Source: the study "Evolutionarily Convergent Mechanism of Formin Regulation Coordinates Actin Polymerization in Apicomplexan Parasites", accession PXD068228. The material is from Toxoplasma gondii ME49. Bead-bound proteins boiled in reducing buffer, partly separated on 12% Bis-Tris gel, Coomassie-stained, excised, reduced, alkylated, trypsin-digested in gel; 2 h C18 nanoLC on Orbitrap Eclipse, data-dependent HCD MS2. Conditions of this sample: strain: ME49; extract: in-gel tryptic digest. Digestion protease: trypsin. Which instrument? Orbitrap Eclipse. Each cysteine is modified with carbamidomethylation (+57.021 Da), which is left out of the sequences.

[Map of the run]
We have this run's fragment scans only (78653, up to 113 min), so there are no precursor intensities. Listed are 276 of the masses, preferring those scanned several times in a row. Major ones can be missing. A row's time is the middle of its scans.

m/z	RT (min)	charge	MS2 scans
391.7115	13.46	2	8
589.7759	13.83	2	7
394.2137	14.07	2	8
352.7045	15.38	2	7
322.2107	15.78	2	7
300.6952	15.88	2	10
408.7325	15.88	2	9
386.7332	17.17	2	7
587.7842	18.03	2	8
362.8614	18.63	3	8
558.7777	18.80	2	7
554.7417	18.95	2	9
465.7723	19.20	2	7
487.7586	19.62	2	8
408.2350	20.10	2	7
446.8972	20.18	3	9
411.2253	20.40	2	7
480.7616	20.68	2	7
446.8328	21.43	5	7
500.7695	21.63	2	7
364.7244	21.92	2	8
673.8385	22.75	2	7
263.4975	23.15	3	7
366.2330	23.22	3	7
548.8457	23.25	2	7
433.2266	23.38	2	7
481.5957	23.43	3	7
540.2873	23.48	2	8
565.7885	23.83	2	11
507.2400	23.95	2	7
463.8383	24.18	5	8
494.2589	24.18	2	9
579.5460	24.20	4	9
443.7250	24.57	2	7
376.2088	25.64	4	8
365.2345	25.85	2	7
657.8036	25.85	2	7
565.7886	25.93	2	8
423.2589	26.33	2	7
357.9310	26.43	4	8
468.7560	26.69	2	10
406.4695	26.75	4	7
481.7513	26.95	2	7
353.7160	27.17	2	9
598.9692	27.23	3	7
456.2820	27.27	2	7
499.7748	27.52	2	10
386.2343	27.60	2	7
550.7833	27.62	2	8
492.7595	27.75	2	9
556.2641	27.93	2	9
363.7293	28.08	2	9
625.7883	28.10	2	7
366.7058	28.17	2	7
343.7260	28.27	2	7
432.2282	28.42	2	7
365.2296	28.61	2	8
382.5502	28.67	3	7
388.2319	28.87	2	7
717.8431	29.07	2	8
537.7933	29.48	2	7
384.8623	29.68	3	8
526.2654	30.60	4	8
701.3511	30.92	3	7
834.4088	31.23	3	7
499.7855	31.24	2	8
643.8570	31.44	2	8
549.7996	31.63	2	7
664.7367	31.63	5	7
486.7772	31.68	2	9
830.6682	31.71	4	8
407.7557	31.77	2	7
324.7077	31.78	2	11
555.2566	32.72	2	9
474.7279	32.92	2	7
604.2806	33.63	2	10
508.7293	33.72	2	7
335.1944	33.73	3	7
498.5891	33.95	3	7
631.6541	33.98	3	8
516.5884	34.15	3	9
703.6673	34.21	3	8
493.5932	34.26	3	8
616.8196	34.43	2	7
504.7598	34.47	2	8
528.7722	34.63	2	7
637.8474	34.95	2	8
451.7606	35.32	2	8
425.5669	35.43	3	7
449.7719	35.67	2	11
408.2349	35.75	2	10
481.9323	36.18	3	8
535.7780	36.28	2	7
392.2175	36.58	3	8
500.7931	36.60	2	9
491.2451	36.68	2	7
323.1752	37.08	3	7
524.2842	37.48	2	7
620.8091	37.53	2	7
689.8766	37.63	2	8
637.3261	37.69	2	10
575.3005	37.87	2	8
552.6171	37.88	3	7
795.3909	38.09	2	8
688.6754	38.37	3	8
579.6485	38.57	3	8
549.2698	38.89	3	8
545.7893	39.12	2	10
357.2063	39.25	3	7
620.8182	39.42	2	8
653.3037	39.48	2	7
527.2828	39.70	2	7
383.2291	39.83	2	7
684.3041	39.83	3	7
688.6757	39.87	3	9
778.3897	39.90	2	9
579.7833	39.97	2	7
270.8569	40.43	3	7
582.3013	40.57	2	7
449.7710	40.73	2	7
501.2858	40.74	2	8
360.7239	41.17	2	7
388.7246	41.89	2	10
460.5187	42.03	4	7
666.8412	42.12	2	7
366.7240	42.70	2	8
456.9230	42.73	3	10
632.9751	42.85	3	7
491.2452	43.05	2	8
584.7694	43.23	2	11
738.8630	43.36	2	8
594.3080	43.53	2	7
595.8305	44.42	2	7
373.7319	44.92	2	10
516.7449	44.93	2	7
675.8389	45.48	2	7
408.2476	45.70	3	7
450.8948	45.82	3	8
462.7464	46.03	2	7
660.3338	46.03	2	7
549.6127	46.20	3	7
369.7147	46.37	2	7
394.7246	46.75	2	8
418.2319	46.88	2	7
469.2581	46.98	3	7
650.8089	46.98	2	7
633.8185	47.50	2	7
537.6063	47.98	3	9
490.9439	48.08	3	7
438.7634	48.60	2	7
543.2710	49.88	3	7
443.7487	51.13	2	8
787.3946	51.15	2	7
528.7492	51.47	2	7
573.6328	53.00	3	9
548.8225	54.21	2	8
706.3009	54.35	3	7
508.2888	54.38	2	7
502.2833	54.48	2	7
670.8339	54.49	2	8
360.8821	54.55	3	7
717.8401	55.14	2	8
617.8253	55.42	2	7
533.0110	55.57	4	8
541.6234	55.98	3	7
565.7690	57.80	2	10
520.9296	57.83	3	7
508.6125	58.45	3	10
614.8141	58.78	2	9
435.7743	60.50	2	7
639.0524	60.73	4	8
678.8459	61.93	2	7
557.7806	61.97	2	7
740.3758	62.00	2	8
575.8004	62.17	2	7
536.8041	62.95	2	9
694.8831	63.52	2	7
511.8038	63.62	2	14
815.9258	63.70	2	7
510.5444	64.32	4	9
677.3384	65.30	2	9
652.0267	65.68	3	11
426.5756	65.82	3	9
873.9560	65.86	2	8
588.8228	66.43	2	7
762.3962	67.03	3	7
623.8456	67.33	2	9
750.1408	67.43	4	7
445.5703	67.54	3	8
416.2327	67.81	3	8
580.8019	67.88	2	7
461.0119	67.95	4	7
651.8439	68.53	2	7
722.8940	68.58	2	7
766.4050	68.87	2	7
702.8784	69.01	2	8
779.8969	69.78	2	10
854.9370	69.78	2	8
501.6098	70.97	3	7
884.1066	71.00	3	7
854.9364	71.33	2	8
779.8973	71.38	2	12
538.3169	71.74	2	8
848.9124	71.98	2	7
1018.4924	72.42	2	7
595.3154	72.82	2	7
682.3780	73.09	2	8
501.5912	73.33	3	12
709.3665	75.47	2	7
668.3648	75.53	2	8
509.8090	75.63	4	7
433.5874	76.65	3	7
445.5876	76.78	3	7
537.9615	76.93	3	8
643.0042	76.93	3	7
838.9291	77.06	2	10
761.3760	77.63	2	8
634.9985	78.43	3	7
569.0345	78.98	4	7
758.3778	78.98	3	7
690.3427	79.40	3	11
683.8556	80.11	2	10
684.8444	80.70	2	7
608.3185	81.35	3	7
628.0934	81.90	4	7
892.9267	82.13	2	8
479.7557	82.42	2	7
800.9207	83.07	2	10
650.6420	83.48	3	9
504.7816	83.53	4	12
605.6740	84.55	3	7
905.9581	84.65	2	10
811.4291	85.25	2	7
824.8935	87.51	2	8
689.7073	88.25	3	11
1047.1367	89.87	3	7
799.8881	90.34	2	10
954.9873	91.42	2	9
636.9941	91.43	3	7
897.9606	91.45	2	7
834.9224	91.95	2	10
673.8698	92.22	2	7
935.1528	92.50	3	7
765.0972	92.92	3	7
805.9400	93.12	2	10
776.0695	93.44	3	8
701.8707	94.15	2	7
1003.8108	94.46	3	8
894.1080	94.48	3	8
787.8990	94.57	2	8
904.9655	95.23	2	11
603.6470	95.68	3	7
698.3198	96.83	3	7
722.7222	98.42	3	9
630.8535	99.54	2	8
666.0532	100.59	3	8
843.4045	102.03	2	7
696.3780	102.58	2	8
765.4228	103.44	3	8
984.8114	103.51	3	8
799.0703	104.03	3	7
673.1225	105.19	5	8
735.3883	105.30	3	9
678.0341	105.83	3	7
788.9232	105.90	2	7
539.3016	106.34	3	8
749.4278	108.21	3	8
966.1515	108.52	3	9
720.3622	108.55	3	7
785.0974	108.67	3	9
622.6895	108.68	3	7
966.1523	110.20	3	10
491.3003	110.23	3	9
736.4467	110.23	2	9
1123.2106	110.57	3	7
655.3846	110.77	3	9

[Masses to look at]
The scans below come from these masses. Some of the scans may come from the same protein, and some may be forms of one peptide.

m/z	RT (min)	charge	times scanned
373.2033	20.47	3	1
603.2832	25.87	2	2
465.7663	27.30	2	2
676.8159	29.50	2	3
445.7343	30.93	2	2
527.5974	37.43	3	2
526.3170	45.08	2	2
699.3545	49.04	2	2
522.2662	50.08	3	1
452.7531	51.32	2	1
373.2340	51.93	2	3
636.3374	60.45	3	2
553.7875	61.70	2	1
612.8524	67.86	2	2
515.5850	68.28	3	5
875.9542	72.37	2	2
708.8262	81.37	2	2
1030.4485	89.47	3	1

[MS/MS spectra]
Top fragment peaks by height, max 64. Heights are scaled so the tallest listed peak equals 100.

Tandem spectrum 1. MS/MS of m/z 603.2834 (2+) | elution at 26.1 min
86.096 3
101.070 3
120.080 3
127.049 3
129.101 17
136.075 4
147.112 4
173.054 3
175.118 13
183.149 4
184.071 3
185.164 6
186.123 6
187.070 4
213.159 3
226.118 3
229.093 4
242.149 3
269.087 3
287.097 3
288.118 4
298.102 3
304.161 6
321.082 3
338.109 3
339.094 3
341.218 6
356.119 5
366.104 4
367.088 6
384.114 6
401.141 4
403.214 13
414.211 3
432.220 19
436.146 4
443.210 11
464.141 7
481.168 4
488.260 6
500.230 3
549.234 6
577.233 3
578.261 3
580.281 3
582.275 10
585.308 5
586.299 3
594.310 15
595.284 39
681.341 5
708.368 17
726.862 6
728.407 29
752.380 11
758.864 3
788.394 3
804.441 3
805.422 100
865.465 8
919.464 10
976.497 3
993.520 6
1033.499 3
Call: GDNNPLYQER
Match confidence: 99%
Peak assignments: {"L/I immonium": 86.10, "Q immonium": 101.07, "Y immonium": 136.08, "b2": 173.05, "y1": 175.12, "internal NN": 229.09, "b3-H2O": 269.09, "b3": 287.10, "y2": 304.16, "b4-NH3": 384.11, "b4": 401.14, "y6++": 403.21, "y3-H2O": 414.21, "y3": 432.22, "b5-NH3": 481.17, "y4-NH3": 578.26, "y4": 595.28, "y5": 708.37, "y6-NH3": 788.39, "y6": 805.42, "y7": 919.46, "y8": 1033.50}

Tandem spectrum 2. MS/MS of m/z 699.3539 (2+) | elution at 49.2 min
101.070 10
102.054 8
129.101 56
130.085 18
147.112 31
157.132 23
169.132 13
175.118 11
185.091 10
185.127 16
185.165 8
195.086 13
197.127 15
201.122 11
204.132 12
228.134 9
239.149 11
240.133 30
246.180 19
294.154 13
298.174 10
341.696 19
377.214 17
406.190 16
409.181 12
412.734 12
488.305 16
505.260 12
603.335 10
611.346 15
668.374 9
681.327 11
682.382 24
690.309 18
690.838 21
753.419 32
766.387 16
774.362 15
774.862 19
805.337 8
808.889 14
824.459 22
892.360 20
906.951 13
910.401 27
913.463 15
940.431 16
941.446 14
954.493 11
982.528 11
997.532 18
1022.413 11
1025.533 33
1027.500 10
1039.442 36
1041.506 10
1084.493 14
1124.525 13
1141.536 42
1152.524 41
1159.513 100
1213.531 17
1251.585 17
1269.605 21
Call: KQNNFYDELVK
Match confidence: 99%
Peak assignments: {"Q immonium": 101.07, "E immonium": 102.05, "y1-H2O": 129.10, "y1-NH3": 130.09, "y1": 147.11, "b2-H2O": 239.15, "b2-NH3": 240.13, "y2": 246.18, "y4": 488.31, "y5": 603.34, "prec-NH3++": 690.84, "y6": 766.39, "b7": 910.40, "y7": 913.46, "b8-NH3": 1022.41, "y8": 1027.50, "b8": 1039.44, "y9-NH3": 1124.53, "y9": 1141.54, "b9": 1152.52, "b10": 1251.59, "y10": 1269.61}

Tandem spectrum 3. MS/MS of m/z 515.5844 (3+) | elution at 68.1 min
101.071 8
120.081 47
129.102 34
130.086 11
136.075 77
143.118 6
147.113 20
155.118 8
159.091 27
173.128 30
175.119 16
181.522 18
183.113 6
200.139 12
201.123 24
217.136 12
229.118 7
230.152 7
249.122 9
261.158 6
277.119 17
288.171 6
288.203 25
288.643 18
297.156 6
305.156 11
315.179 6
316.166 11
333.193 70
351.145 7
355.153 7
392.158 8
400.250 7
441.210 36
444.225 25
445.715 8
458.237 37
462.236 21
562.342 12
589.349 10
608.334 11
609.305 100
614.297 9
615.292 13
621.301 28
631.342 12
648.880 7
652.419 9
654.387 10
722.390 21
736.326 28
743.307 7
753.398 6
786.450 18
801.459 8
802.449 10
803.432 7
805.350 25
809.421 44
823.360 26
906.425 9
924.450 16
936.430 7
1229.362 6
Call: KTGGNYDSLFEWK
Match confidence: 99%
Peak assignments: {"F immonium": 120.08, "y1-H2O": 129.10, "y1-NH3": 130.09, "Y immonium": 136.08, "y1": 147.11, "W immonium": 159.09, "internal SL-CO": 173.13, "internal SL-H2O": 183.11, "internal SL": 201.12, "b2": 230.15, "internal FE-CO": 249.12, "internal FE": 277.12, "y4++": 305.16, "y2-NH3": 316.17, "y2": 333.19, "internal GGNY": 392.16, "b5-NH3": 441.21, "y3-H2O": 444.23, "b5": 458.24, "y3": 462.24, "y4": 609.31, "b6": 621.30, "y5": 722.39, "b7": 736.33, "b8-H2O": 805.35, "y6": 809.42, "b8": 823.36, "y7": 924.45}

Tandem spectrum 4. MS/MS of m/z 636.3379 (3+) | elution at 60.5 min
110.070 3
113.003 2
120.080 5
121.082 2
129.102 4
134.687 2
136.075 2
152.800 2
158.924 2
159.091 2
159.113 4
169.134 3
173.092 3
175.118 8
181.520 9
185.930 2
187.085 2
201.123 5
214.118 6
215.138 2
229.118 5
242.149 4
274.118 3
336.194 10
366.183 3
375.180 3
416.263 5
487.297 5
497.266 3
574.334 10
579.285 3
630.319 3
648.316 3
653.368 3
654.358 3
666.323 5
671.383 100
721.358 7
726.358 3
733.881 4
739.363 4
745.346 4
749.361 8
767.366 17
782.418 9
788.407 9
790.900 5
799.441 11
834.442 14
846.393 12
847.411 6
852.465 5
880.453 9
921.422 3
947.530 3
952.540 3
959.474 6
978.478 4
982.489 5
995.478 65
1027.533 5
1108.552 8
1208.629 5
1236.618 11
Call: RTFSSSTLDLQPSAGLAR
Match confidence: 99%
Peak assignments: {"F immonium": 120.08, "y1": 175.12, "internal LD-CO": 201.12, "internal TL": 215.14, "internal LD": 229.12, "internal LQ": 242.15, "y7++": 336.19, "b7-H2O++": 375.18, "y4": 416.26, "y5": 487.30, "y6": 574.33, "b5": 579.29, "b6-H2O": 648.32, "y7-H2O": 653.37, "y7-NH3": 654.36, "b6": 666.32, "y7": 671.38, "b7-H2O": 749.36, "b7": 767.37, "y8-NH3": 782.42, "y8": 799.44, "b8": 880.45, "b9": 995.48, "b10": 1108.55, "a11": 1208.63, "b11": 1236.62}

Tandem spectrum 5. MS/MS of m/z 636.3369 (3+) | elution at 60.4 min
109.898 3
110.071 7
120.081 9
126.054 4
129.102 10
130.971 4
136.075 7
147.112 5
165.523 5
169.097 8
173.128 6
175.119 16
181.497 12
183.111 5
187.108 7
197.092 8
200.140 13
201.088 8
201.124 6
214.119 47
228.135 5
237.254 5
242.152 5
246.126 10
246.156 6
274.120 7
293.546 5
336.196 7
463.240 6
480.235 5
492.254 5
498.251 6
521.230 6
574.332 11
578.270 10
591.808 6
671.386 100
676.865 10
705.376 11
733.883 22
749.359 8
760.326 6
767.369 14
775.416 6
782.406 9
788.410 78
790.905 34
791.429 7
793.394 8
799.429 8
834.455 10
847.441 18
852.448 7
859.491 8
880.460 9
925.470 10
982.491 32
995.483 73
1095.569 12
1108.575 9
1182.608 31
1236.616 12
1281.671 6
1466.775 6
The same precursor as scan 4 and at about the same time. Shared peaks include scan 4's b9, b10, b11, y1, y6, y7, y7++ and y8.
Call: RTFSSSTLDLQPSAGLAR
Match confidence: 99%
Peak assignments: {"F immonium": 120.08, "y1": 175.12, "internal AGL": 242.15, "y2": 246.16, "y7++": 336.20, "b4": 492.25, "b9++": 498.25, "y6": 574.33, "y7": 671.39, "b7-H2O": 749.36, "b7": 767.37, "y8-NH3": 782.41, "y8": 799.43, "b8": 880.46, "b9": 995.48, "b10": 1108.58, "b11": 1236.62}

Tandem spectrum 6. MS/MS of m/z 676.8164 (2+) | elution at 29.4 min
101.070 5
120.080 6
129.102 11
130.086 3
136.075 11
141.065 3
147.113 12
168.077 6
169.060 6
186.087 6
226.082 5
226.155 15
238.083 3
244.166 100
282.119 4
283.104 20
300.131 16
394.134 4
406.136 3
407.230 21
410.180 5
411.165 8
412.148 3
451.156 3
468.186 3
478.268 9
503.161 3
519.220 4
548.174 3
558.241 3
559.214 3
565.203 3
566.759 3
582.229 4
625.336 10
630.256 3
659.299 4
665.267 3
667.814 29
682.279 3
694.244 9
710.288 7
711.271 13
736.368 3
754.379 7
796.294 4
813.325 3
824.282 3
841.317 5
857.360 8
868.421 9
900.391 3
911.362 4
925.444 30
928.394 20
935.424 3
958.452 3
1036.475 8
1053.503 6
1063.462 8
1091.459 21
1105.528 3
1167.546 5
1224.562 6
Call: QGNQGNEFAYPK
Match confidence: 99%
Peak assignments: {"a1": 101.07, "F immonium": 120.08, "y1-H2O": 129.10, "y1-NH3": 130.09, "Y immonium": 136.08, "y1": 147.11, "b2-H2O": 168.08, "b2-NH3": 169.06, "b2": 186.09, "y2-H2O": 226.16, "y2": 244.17, "b3-H2O": 282.12, "b3-NH3": 283.10, "b3": 300.13, "y3": 407.23, "b4-H2O": 410.18, "b4-NH3": 411.17, "b5-NH3": 468.19, "y4": 478.27, "b6-NH3": 582.23, "y5": 625.34, "prec-H2O++": 667.81, "b7-H2O": 710.29, "b7-NH3": 711.27, "y6-H2O": 736.37, "y6": 754.38, "b8-H2O": 857.36, "y7": 868.42, "y8": 925.44, "b9-H2O": 928.39, "y9-NH3": 1036.48, "y9": 1053.50, "b10-H2O": 1091.46, "y10": 1167.55, "y11": 1224.56}

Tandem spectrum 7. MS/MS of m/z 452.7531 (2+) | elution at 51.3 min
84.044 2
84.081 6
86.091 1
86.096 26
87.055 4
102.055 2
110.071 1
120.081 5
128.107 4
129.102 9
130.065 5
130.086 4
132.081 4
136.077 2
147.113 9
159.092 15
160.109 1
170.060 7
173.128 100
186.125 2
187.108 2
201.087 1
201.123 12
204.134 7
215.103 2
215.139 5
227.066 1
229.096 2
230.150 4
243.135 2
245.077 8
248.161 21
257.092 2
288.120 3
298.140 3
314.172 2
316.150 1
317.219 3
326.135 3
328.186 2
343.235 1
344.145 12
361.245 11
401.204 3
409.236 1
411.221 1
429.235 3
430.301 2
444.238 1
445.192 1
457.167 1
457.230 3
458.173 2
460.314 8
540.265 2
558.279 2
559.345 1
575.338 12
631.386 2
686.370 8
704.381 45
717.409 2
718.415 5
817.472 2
Call: SLEDVLTK
Match confidence: 99%
Peak assignments: {"E-H2O immonium": 84.04, "K-NH3 immonium": 84.08, "L/I immonium": 86.10, "E immonium": 102.06, "y1-H2O": 129.10, "y1-NH3": 130.09, "y1": 147.11, "a2": 173.13, "internal DV-CO": 187.11, "b2": 201.12, "internal DV": 215.10, "internal LT": 215.14, "internal ED-H2O": 227.07, "y2-H2O": 230.15, "internal LE": 243.14, "internal ED": 245.08, "y2": 248.16, "internal EDV-H2O": 326.14, "internal DVL": 328.19, "y3-H2O": 343.24, "internal EDV": 344.15, "y3": 361.25, "y7++": 409.24, "internal DVLT": 429.24, "prec-NH3++": 444.24, "b4": 445.19, "internal LEDV": 457.23, "y4": 460.31, "y5": 575.34, "y6-H2O": 686.37, "y6": 704.38, "y7": 817.47}
Likely co-fragmented peptide: WSAELIGK [z=2] - y2 204.13, y3 317.22, y4 430.30, y5 559.35, y7 717.41

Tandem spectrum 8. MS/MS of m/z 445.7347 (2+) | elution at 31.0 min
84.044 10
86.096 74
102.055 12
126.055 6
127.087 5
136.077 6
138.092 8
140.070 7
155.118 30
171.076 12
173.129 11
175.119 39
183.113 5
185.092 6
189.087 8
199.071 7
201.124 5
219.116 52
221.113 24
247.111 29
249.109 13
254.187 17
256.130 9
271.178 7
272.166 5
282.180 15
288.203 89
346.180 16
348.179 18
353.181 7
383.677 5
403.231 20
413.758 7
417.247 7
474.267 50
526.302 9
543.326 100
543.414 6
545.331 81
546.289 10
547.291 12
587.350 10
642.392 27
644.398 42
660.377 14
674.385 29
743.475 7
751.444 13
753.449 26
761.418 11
Call: ESSLADLR
Match confidence: 99%
Peak assignments: {"E-H2O immonium": 84.04, "L/I immonium": 86.10, "a1": 102.06, "y1": 175.12, "a2": 189.09, "b2-H2O": 199.07, "y2-NH3": 271.18, "y2": 288.20, "y3": 403.23, "y4": 474.27, "y5": 587.35, "y6": 674.39, "y7": 761.42}

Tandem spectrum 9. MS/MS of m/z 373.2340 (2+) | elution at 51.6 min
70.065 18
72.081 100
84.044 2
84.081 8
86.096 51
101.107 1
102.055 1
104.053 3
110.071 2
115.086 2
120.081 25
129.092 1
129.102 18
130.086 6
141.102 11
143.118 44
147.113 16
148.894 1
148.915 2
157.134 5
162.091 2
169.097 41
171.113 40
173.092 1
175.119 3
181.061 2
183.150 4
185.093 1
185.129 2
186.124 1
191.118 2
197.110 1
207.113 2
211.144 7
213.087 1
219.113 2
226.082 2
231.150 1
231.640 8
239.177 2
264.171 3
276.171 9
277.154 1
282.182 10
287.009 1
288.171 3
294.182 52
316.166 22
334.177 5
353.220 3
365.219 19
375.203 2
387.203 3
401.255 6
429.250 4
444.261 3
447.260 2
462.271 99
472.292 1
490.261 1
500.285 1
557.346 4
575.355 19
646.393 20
Call: VALPAFK
Match confidence: 99%
Peak assignments: {"P immonium": 70.07, "V immonium": 72.08, "K-NH3 immonium": 84.08, "L/I immonium": 86.10, "K immonium": 101.11, "F immonium": 120.08, "y1-H2O": 129.10, "y1-NH3": 130.09, "internal PA-CO": 141.10, "a2": 143.12, "y1": 147.11, "internal AL-CO": 157.13, "internal PA": 169.10, "b2": 171.11, "internal LP-CO": 183.15, "internal AL": 185.13, "internal AF-CO": 191.12, "internal LP": 211.14, "internal AF": 219.11, "y4++": 231.64, "y2-H2O": 276.17, "y2-NH3": 277.15, "internal ALP": 282.18, "y2": 294.18, "internal PAF": 316.17, "internal ALPA": 353.22, "y3": 365.22, "internal LPAF": 429.25, "y4-H2O": 444.26, "y4": 462.27, "y5": 575.36, "y6": 646.39}

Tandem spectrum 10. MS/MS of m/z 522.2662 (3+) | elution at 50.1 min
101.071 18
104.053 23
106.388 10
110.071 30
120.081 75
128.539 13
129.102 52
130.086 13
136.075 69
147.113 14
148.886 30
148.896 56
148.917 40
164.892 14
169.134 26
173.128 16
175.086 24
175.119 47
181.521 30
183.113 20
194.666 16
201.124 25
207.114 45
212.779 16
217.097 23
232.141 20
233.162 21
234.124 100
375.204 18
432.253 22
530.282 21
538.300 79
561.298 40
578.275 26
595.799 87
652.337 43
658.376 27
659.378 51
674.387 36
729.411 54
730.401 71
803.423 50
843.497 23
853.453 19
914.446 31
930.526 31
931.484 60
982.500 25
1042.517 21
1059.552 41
Call: NFLMQQEIEKER
Match confidence: 99%
Peak assignments: {"Q immonium": 101.07, "M immonium": 104.05, "F immonium": 120.08, "y1": 175.12, "a2": 234.12, "b3": 375.20, "y3": 432.25, "y8++": 530.28, "y4": 561.30, "y9++": 595.80, "y10++": 652.34, "y5": 674.39, "y6": 803.42, "y7-NH3": 914.45, "y7": 931.48, "y8-NH3": 1042.52, "y8": 1059.55}

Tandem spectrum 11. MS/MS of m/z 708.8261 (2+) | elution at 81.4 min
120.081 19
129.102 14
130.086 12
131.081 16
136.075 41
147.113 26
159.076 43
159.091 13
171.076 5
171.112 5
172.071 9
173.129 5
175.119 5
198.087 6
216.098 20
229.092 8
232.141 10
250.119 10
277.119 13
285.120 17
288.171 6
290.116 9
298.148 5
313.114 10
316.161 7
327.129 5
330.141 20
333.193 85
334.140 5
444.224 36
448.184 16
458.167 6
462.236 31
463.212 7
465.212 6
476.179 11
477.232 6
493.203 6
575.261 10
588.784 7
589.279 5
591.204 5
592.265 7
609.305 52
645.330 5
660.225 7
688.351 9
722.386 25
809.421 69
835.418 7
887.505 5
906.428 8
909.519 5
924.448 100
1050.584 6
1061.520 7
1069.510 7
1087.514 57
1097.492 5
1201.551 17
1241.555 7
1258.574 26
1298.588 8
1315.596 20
Against scan 3, this peptide measures about 128.09 Da lighter. Recurring here: scan 3's y1, y2, y3, y4, y5, y6 and y7. Moved by the same mass: scan 3's b5 to 330.14 (b4 here), b6 to 493.20 (b5 here).
Call: TGGNYDSLFEWK
Match confidence: 99%
Peak assignments: {"F immonium": 120.08, "y1-H2O": 129.10, "y1-NH3": 130.09, "a2": 131.08, "Y immonium": 136.08, "y1": 147.11, "b2": 159.08, "W immonium": 159.09, "internal GN": 172.07, "b3-H2O": 198.09, "b3": 216.10, "internal GGN": 229.09, "internal FE": 277.12, "b4-NH3": 313.11, "b4": 330.14, "y2": 333.19, "y3-H2O": 444.22, "y3": 462.24, "a5": 465.21, "b5-NH3": 476.18, "internal SLFE": 477.23, "b5": 493.20, "b6-NH3": 591.20, "y4": 609.31, "y5": 722.39, "y6": 809.42, "y7-H2O": 906.43, "y7": 924.45, "y8-H2O": 1069.51, "y8": 1087.51, "y9": 1201.55, "y10-NH3": 1241.56, "y10": 1258.57, "y11": 1315.60}

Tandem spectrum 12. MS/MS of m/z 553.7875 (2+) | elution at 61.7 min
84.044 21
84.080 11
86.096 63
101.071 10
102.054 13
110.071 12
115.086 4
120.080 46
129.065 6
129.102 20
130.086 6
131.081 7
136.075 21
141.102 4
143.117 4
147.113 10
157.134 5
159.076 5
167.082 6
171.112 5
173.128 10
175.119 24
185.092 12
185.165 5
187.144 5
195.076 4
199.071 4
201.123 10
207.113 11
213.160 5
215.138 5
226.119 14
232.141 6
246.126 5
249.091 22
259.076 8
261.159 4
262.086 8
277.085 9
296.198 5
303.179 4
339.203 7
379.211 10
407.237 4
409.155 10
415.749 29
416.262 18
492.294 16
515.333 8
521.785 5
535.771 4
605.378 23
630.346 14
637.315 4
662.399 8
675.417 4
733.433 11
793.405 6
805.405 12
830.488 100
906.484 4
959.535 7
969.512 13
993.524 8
Call: M[Oxidation]EPQLLFGR
Match confidence: 99%
Peak assignments: {"E-H2O immonium": 84.04, "L/I immonium": 86.10, "Q immonium": 101.07, "E immonium": 102.05, "F immonium": 120.08, "y1": 175.12, "internal PQ": 226.12, "y2": 232.14, "a2": 249.09, "b2-H2O": 259.08, "internal LF": 261.16, "b2": 277.09, "internal PQL": 339.20, "y3": 379.21, "y7-NH3++": 407.24, "y7++": 415.75, "y4": 492.29, "prec-CH4SO++": 521.79, "y5": 605.38, "y6": 733.43, "y7": 830.49, "y8": 959.54}
Likely co-fragmented peptide: M[Oxidation]NFQQSDEFVLQR [z=3] - b2 262.09, y2 303.18, b3 409.16, y3 416.26, y4 515.33, y5 662.40

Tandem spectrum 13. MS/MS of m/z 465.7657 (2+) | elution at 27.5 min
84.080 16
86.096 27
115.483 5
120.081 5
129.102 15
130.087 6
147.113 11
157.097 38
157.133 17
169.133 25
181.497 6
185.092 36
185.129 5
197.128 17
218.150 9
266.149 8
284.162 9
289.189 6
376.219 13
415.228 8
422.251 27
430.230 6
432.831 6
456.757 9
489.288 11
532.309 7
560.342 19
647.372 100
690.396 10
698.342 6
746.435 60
Call: SPVSALSAAK
Match confidence: 99%
Peak assignments: {"K-NH3 immonium": 84.08, "L/I immonium": 86.10, "y1-H2O": 129.10, "y1-NH3": 130.09, "y1": 147.11, "a2": 157.10, "internal AL-CO": 157.13, "internal PV-CO": 169.13, "b2": 185.09, "internal AL": 185.13, "internal PV": 197.13, "y2": 218.15, "b3-H2O": 266.15, "b3": 284.16, "y3": 289.19, "y4": 376.22, "y9++": 422.25, "prec-H2O++": 456.76, "y6": 560.34, "y7": 647.37, "y8": 746.44}

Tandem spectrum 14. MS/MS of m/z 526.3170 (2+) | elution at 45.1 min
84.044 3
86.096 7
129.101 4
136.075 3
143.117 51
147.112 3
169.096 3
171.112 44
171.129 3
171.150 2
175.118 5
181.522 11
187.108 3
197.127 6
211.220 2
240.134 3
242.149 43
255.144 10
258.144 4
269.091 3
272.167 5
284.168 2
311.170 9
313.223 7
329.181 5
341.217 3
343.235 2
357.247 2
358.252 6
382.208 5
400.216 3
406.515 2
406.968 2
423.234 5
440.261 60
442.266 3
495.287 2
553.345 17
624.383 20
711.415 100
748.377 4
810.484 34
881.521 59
Call: AVAVSALPAPR
Match confidence: 99%
Peak assignments: {"L/I immonium": 86.10, "a2": 143.12, "internal PA": 169.10, "b2": 171.11, "y1": 175.12, "internal VS": 187.11, "internal AVS-H2O": 240.13, "b3": 242.15, "y2-NH3": 255.14, "internal AVS": 258.14, "y2": 272.17, "a4": 313.22, "internal AVSA": 329.18, "b4": 341.22, "y4-NH3": 423.23, "y4": 440.26, "y5": 553.35, "y6": 624.38, "y7": 711.42, "y8": 810.48, "y9": 881.52}

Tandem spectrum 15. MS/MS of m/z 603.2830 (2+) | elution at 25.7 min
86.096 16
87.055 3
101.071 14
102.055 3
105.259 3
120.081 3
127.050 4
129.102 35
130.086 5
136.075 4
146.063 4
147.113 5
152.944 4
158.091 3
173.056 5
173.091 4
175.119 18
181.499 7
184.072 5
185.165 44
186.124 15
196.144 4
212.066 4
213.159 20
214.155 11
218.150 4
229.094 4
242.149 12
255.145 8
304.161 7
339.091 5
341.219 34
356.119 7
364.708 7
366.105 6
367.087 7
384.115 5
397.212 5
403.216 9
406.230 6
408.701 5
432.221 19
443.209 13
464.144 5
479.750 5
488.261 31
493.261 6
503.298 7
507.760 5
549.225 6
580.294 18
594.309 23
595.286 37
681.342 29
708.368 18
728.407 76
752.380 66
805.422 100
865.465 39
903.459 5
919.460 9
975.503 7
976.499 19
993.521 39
Same precursor as scan 1 and at about the same time. The peaks in common include that scan's y1, y2, y3, y4, y5, y6, y6++ and y7.
Call: GDNNPLYQER
Match confidence: 99%
Peak assignments: {"L/I immonium": 86.10, "N immonium": 87.06, "Q immonium": 101.07, "E immonium": 102.06, "Y immonium": 136.08, "y1-NH3": 158.09, "b2": 173.06, "y1": 175.12, "y2": 304.16, "b4-NH3": 384.12, "y6++": 403.22, "y3": 432.22, "y4": 595.29, "y5": 708.37, "y6": 805.42, "y7": 919.46}

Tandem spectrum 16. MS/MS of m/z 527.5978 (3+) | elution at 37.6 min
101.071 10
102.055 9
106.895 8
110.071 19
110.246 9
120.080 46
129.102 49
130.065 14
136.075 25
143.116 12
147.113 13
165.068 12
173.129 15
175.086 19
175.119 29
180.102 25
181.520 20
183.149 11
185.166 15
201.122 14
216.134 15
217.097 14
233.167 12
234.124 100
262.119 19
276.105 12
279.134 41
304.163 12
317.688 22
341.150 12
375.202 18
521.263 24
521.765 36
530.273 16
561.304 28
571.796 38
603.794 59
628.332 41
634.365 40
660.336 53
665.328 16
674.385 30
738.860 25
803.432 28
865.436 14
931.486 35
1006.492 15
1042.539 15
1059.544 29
Against scan 10, the neutral mass is about 15.99 Da heavier. Shared peaks include that scan's b3, y1, y4, y5, y6, y7, y8 and y8++. Shifted by that mass, divided by the ion's charge: scan 10's y9++ to 603.79, y10++ to 660.34.
Call: NFLM[Oxidation]QQEIEKER
Match confidence: 99%
Peak assignments: {"Q immonium": 101.07, "E immonium": 102.06, "F immonium": 120.08, "y1": 175.12, "a2": 234.12, "b2": 262.12, "y2": 304.16, "b3": 375.20, "y8-H2O++": 521.26, "y8-NH3++": 521.77, "y8++": 530.27, "y4": 561.30, "y9-CH4SO++": 571.80, "y9++": 603.79, "y10++": 660.34, "y5": 674.39, "y6": 803.43, "y7": 931.49, "y8": 1059.54}

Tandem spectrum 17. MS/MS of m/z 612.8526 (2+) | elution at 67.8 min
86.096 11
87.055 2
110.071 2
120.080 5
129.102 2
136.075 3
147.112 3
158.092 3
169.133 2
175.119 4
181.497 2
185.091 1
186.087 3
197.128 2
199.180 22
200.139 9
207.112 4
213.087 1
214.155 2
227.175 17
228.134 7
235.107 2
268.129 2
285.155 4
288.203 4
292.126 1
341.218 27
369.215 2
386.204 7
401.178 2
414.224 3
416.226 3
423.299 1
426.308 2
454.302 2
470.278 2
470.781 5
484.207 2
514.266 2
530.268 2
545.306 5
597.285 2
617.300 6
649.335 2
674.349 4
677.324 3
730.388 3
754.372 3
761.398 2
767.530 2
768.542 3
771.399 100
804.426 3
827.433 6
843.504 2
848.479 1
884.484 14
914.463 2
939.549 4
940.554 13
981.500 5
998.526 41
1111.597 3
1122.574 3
Call: LLNLPEQELR
Match confidence: 99%
Peak assignments: {"L/I immonium": 86.10, "N immonium": 87.06, "y1-NH3": 158.09, "y1": 175.12, "a2": 199.18, "internal LN-CO": 200.14, "b2": 227.18, "internal LN": 228.13, "y2": 288.20, "b3": 341.22, "y6++": 386.20, "a4": 426.31, "b4": 454.30, "internal PEQE": 484.21, "y4": 545.31, "internal PEQEL": 597.29, "y5": 674.35, "y6-NH3": 754.37, "y6": 771.40, "y7": 884.48, "y8-NH3": 981.50, "y8": 998.53}

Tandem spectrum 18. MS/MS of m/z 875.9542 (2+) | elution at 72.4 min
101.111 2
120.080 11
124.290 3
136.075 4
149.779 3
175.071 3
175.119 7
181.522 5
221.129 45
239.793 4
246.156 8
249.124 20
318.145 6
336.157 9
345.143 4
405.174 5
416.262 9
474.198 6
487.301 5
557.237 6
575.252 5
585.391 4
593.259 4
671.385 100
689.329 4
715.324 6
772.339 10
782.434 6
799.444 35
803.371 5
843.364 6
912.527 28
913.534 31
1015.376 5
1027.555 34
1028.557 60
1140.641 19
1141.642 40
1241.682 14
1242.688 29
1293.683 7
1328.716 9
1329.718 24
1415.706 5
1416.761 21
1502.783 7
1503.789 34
Against scan 5, this peptide measures about 156.10 Da lighter. Shared peaks include that scan's y1, y2, y7 and y8. Shifted by that mass: scan 5's b4 to 336.16 (b3 here).
Call: TFSSSTLDLQPSAGLAR
Match confidence: 99%
Peak assignments: {"F immonium": 120.08, "internal SS": 175.07, "y1": 175.12, "a2": 221.13, "y2": 246.16, "b2": 249.12, "b3-H2O": 318.15, "b3": 336.16, "b4-H2O": 405.17, "y4": 416.26, "y5": 487.30, "b6-H2O": 593.26, "y7": 671.39, "y8": 799.44, "y9": 912.53, "y9 M+1": 913.53, "y10": 1027.56, "y11": 1140.64, "y12": 1241.68, "y13": 1328.72, "y15": 1502.78}

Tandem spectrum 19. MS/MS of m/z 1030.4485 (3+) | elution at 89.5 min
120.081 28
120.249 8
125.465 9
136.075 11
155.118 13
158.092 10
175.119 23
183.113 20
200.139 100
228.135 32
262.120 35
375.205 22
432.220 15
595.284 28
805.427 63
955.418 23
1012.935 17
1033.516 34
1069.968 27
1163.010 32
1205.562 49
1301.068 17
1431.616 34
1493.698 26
Compared with scan 1, the neutral mass is about 1883.77 Da heavier. Shared peaks include scan 1's y1, y3, y4, y6 and y8.
Call: NIFNFEWNDAEDTCKGDNNPLYQER
Match confidence: 99%
Peak assignments: {"F immonium": 120.08, "Y immonium": 136.08, "y1-NH3": 158.09, "y1": 175.12, "a2": 200.14, "b2": 228.14, "internal FN": 262.12, "b3": 375.21, "y3": 432.22, "y4": 595.28, "y6": 805.43, "y16++": 955.42, "y17++": 1012.94, "y8": 1033.52, "y18++": 1069.97, "y19++": 1163.01, "y10": 1205.56, "y21++": 1301.07, "y23++": 1431.62, "y12": 1493.70}

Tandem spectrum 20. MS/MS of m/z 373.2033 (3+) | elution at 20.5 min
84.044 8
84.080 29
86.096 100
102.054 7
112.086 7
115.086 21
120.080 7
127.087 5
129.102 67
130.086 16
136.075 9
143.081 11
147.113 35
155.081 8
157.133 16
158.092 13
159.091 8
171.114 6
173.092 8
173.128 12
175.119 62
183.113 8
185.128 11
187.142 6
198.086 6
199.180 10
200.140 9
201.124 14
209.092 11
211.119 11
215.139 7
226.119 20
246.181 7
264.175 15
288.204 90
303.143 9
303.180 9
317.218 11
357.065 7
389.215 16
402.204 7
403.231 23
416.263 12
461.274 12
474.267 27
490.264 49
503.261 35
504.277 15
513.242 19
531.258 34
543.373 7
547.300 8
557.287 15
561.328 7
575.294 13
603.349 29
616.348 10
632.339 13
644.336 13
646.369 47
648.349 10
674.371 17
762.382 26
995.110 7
Relative to scan 8, the neutral mass is about 227.13 Da heavier. Recurring here: scan 8's y1, y2, y3 and y4.
Call: ARESSLADLR
Match confidence: 99%
Peak assignments: {"E-H2O immonium": 84.04, "L/I immonium": 86.10, "E immonium": 102.05, "R-NH3 immonium": 112.09, "y1-NH3": 158.09, "y1": 175.12, "b2-NH3": 211.12, "y2": 288.20, "y3": 403.23, "y4": 474.27, "a5": 503.26, "b5-H2O": 513.24, "b5": 531.26, "b6": 644.34}

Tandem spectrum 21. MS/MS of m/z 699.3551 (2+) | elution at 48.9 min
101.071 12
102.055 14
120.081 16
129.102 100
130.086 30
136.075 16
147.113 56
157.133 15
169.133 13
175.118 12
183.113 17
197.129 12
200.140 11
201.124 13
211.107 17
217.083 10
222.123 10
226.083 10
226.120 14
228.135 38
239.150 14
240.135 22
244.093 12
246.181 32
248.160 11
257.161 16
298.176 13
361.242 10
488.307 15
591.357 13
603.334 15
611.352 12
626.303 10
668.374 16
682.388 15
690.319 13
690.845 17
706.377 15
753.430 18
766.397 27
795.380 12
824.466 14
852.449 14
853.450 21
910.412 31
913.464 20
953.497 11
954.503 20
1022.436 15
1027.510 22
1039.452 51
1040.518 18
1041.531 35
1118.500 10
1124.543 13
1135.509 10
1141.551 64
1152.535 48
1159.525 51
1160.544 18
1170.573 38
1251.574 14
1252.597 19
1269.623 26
The same precursor as scan 2 and at about the same time. The peaks in common include scan 2's y2, y4, y5, y6, y7, y8, y9 and y10.
Call: KQNNFYDELVK
Match confidence: 99%
Peak assignments: {"Q immonium": 101.07, "E immonium": 102.06, "F immonium": 120.08, "y1-H2O": 129.10, "y1-NH3": 130.09, "Y immonium": 136.08, "y1": 147.11, "b2-H2O": 239.15, "b2-NH3": 240.14, "y2": 246.18, "b2": 257.16, "y4": 488.31, "y5": 603.33, "b10++": 626.30, "prec-NH3++": 690.85, "y6": 766.40, "b6": 795.38, "b7": 910.41, "y7": 913.46, "y8": 1027.51, "b8": 1039.45, "a9": 1124.54, "b9-NH3": 1135.51, "y9": 1141.55, "b9": 1152.54, "y10": 1269.62}

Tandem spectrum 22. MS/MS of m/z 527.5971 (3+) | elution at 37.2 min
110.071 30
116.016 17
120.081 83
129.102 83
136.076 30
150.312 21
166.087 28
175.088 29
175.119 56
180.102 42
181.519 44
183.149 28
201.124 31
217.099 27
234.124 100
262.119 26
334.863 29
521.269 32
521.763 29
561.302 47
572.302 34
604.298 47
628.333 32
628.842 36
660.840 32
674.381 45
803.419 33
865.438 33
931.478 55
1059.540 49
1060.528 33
Same precursor as scan 16 and at about the same time. Shared peaks include scan 16's b2, y1, y4, y5, y6, y7 and y8.
Call: NFLM[Oxidation]QQEIEKER
Match confidence: 99%
Peak assignments: {"F immonium": 120.08, "y1": 175.12, "a2": 234.12, "b2": 262.12, "y8-H2O++": 521.27, "y8-NH3++": 521.76, "y4": 561.30, "y5": 674.38, "y6": 803.42, "y7": 931.48, "y8": 1059.54}

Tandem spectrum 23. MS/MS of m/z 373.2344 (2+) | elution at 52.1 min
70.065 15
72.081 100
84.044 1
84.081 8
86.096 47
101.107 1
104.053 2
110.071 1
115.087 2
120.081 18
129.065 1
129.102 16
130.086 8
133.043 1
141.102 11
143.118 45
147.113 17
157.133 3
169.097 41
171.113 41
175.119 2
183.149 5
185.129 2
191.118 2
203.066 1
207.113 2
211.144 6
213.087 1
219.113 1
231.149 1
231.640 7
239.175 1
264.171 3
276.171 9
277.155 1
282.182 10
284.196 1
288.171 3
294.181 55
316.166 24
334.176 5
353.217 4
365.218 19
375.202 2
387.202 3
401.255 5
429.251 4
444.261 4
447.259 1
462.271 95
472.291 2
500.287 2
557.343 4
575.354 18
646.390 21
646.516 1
Same precursor as scan 9. Shared peaks include scan 9's b2, y1, y2, y3, y4, y4++, y5 and y6.
Call: VALPAFK
Match confidence: 99%
Peak assignments: {"P immonium": 70.07, "V immonium": 72.08, "K-NH3 immonium": 84.08, "L/I immonium": 86.10, "K immonium": 101.11, "F immonium": 120.08, "y1-H2O": 129.10, "y1-NH3": 130.09, "internal PA-CO": 141.10, "a2": 143.12, "y1": 147.11, "internal AL-CO": 157.13, "internal PA": 169.10, "b2": 171.11, "internal LP-CO": 183.15, "internal AL": 185.13, "internal AF-CO": 191.12, "internal LP": 211.14, "internal AF": 219.11, "y4++": 231.64, "y2-H2O": 276.17, "y2-NH3": 277.16, "internal ALP": 282.18, "b3": 284.20, "y2": 294.18, "internal PAF": 316.17, "internal ALPA": 353.22, "y3": 365.22, "internal LPAF": 429.25, "y4-H2O": 444.26, "y4": 462.27, "y5": 575.35, "y6": 646.39}

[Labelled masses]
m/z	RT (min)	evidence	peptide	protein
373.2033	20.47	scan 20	ARESSLADLR	RNA helicase (S8GUE5)
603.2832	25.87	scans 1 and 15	GDNNPLYQER	RNA helicase (S8GUE5)
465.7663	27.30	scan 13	SPVSALSAAK	RNA helicase (S8GUE5)
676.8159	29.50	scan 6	QGNQGNEFAYPK	Uncharacterized protein (A0A7J6K2K3)
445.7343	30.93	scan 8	ESSLADLR	RNA helicase (S8GUE5)
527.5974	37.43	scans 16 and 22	NFLM[Oxidation]QQEIEKER	RNA helicase (S8GUE5)
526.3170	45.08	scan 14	AVAVSALPAPR	RNA helicase (S8GUE5)
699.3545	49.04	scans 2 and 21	KQNNFYDELVK	RNA helicase (S8GUE5)
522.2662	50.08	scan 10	NFLMQQEIEKER	RNA helicase (S8GUE5)
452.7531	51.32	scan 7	SLEDVLTK	RNA helicase (S8GUE5)
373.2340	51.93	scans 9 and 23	VALPAFK	Uncharacterized protein (A0A7J6K2K3)
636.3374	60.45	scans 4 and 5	RTFSSSTLDLQPSAGLAR	RNA helicase (S8GUE5)
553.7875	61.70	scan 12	M[Oxidation]EPQLLFGR	RNA helicase (S8GUE5)
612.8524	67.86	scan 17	LLNLPEQELR	RNA helicase (S8GUE5)
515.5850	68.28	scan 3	KTGGNYDSLFEWK	Uncharacterized protein (A0A7J6K2K3)
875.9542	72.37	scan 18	TFSSSTLDLQPSAGLAR	RNA helicase (S8GUE5)
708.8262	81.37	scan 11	TGGNYDSLFEWK	Uncharacterized protein (A0A7J6K2K3)
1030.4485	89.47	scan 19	NIFNFEWNDAEDTCKGDNNPLYQER	RNA helicase (S8GUE5)

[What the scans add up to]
- Scans 1, 2, 4, 5, 7, 8, 10, 12, 13, 14, 15, 16, 17, 18, 19, 20, 21 and 22: 13 peptides of RNA helicase (TGME49_298020, S8GUE5). These scans cover residues 105-115, 179-206, 423-430, 476-487, 545-564, 598-631 and 644-654 of its 1158 residues.
- Scans 3, 6, 9, 11 and 23: 4 peptides of Uncharacterized protein (TGRH88_075150, A0A7J6K2K3). These scans cover residues 418-430, 438-449 and 455-461 of its 476 residues.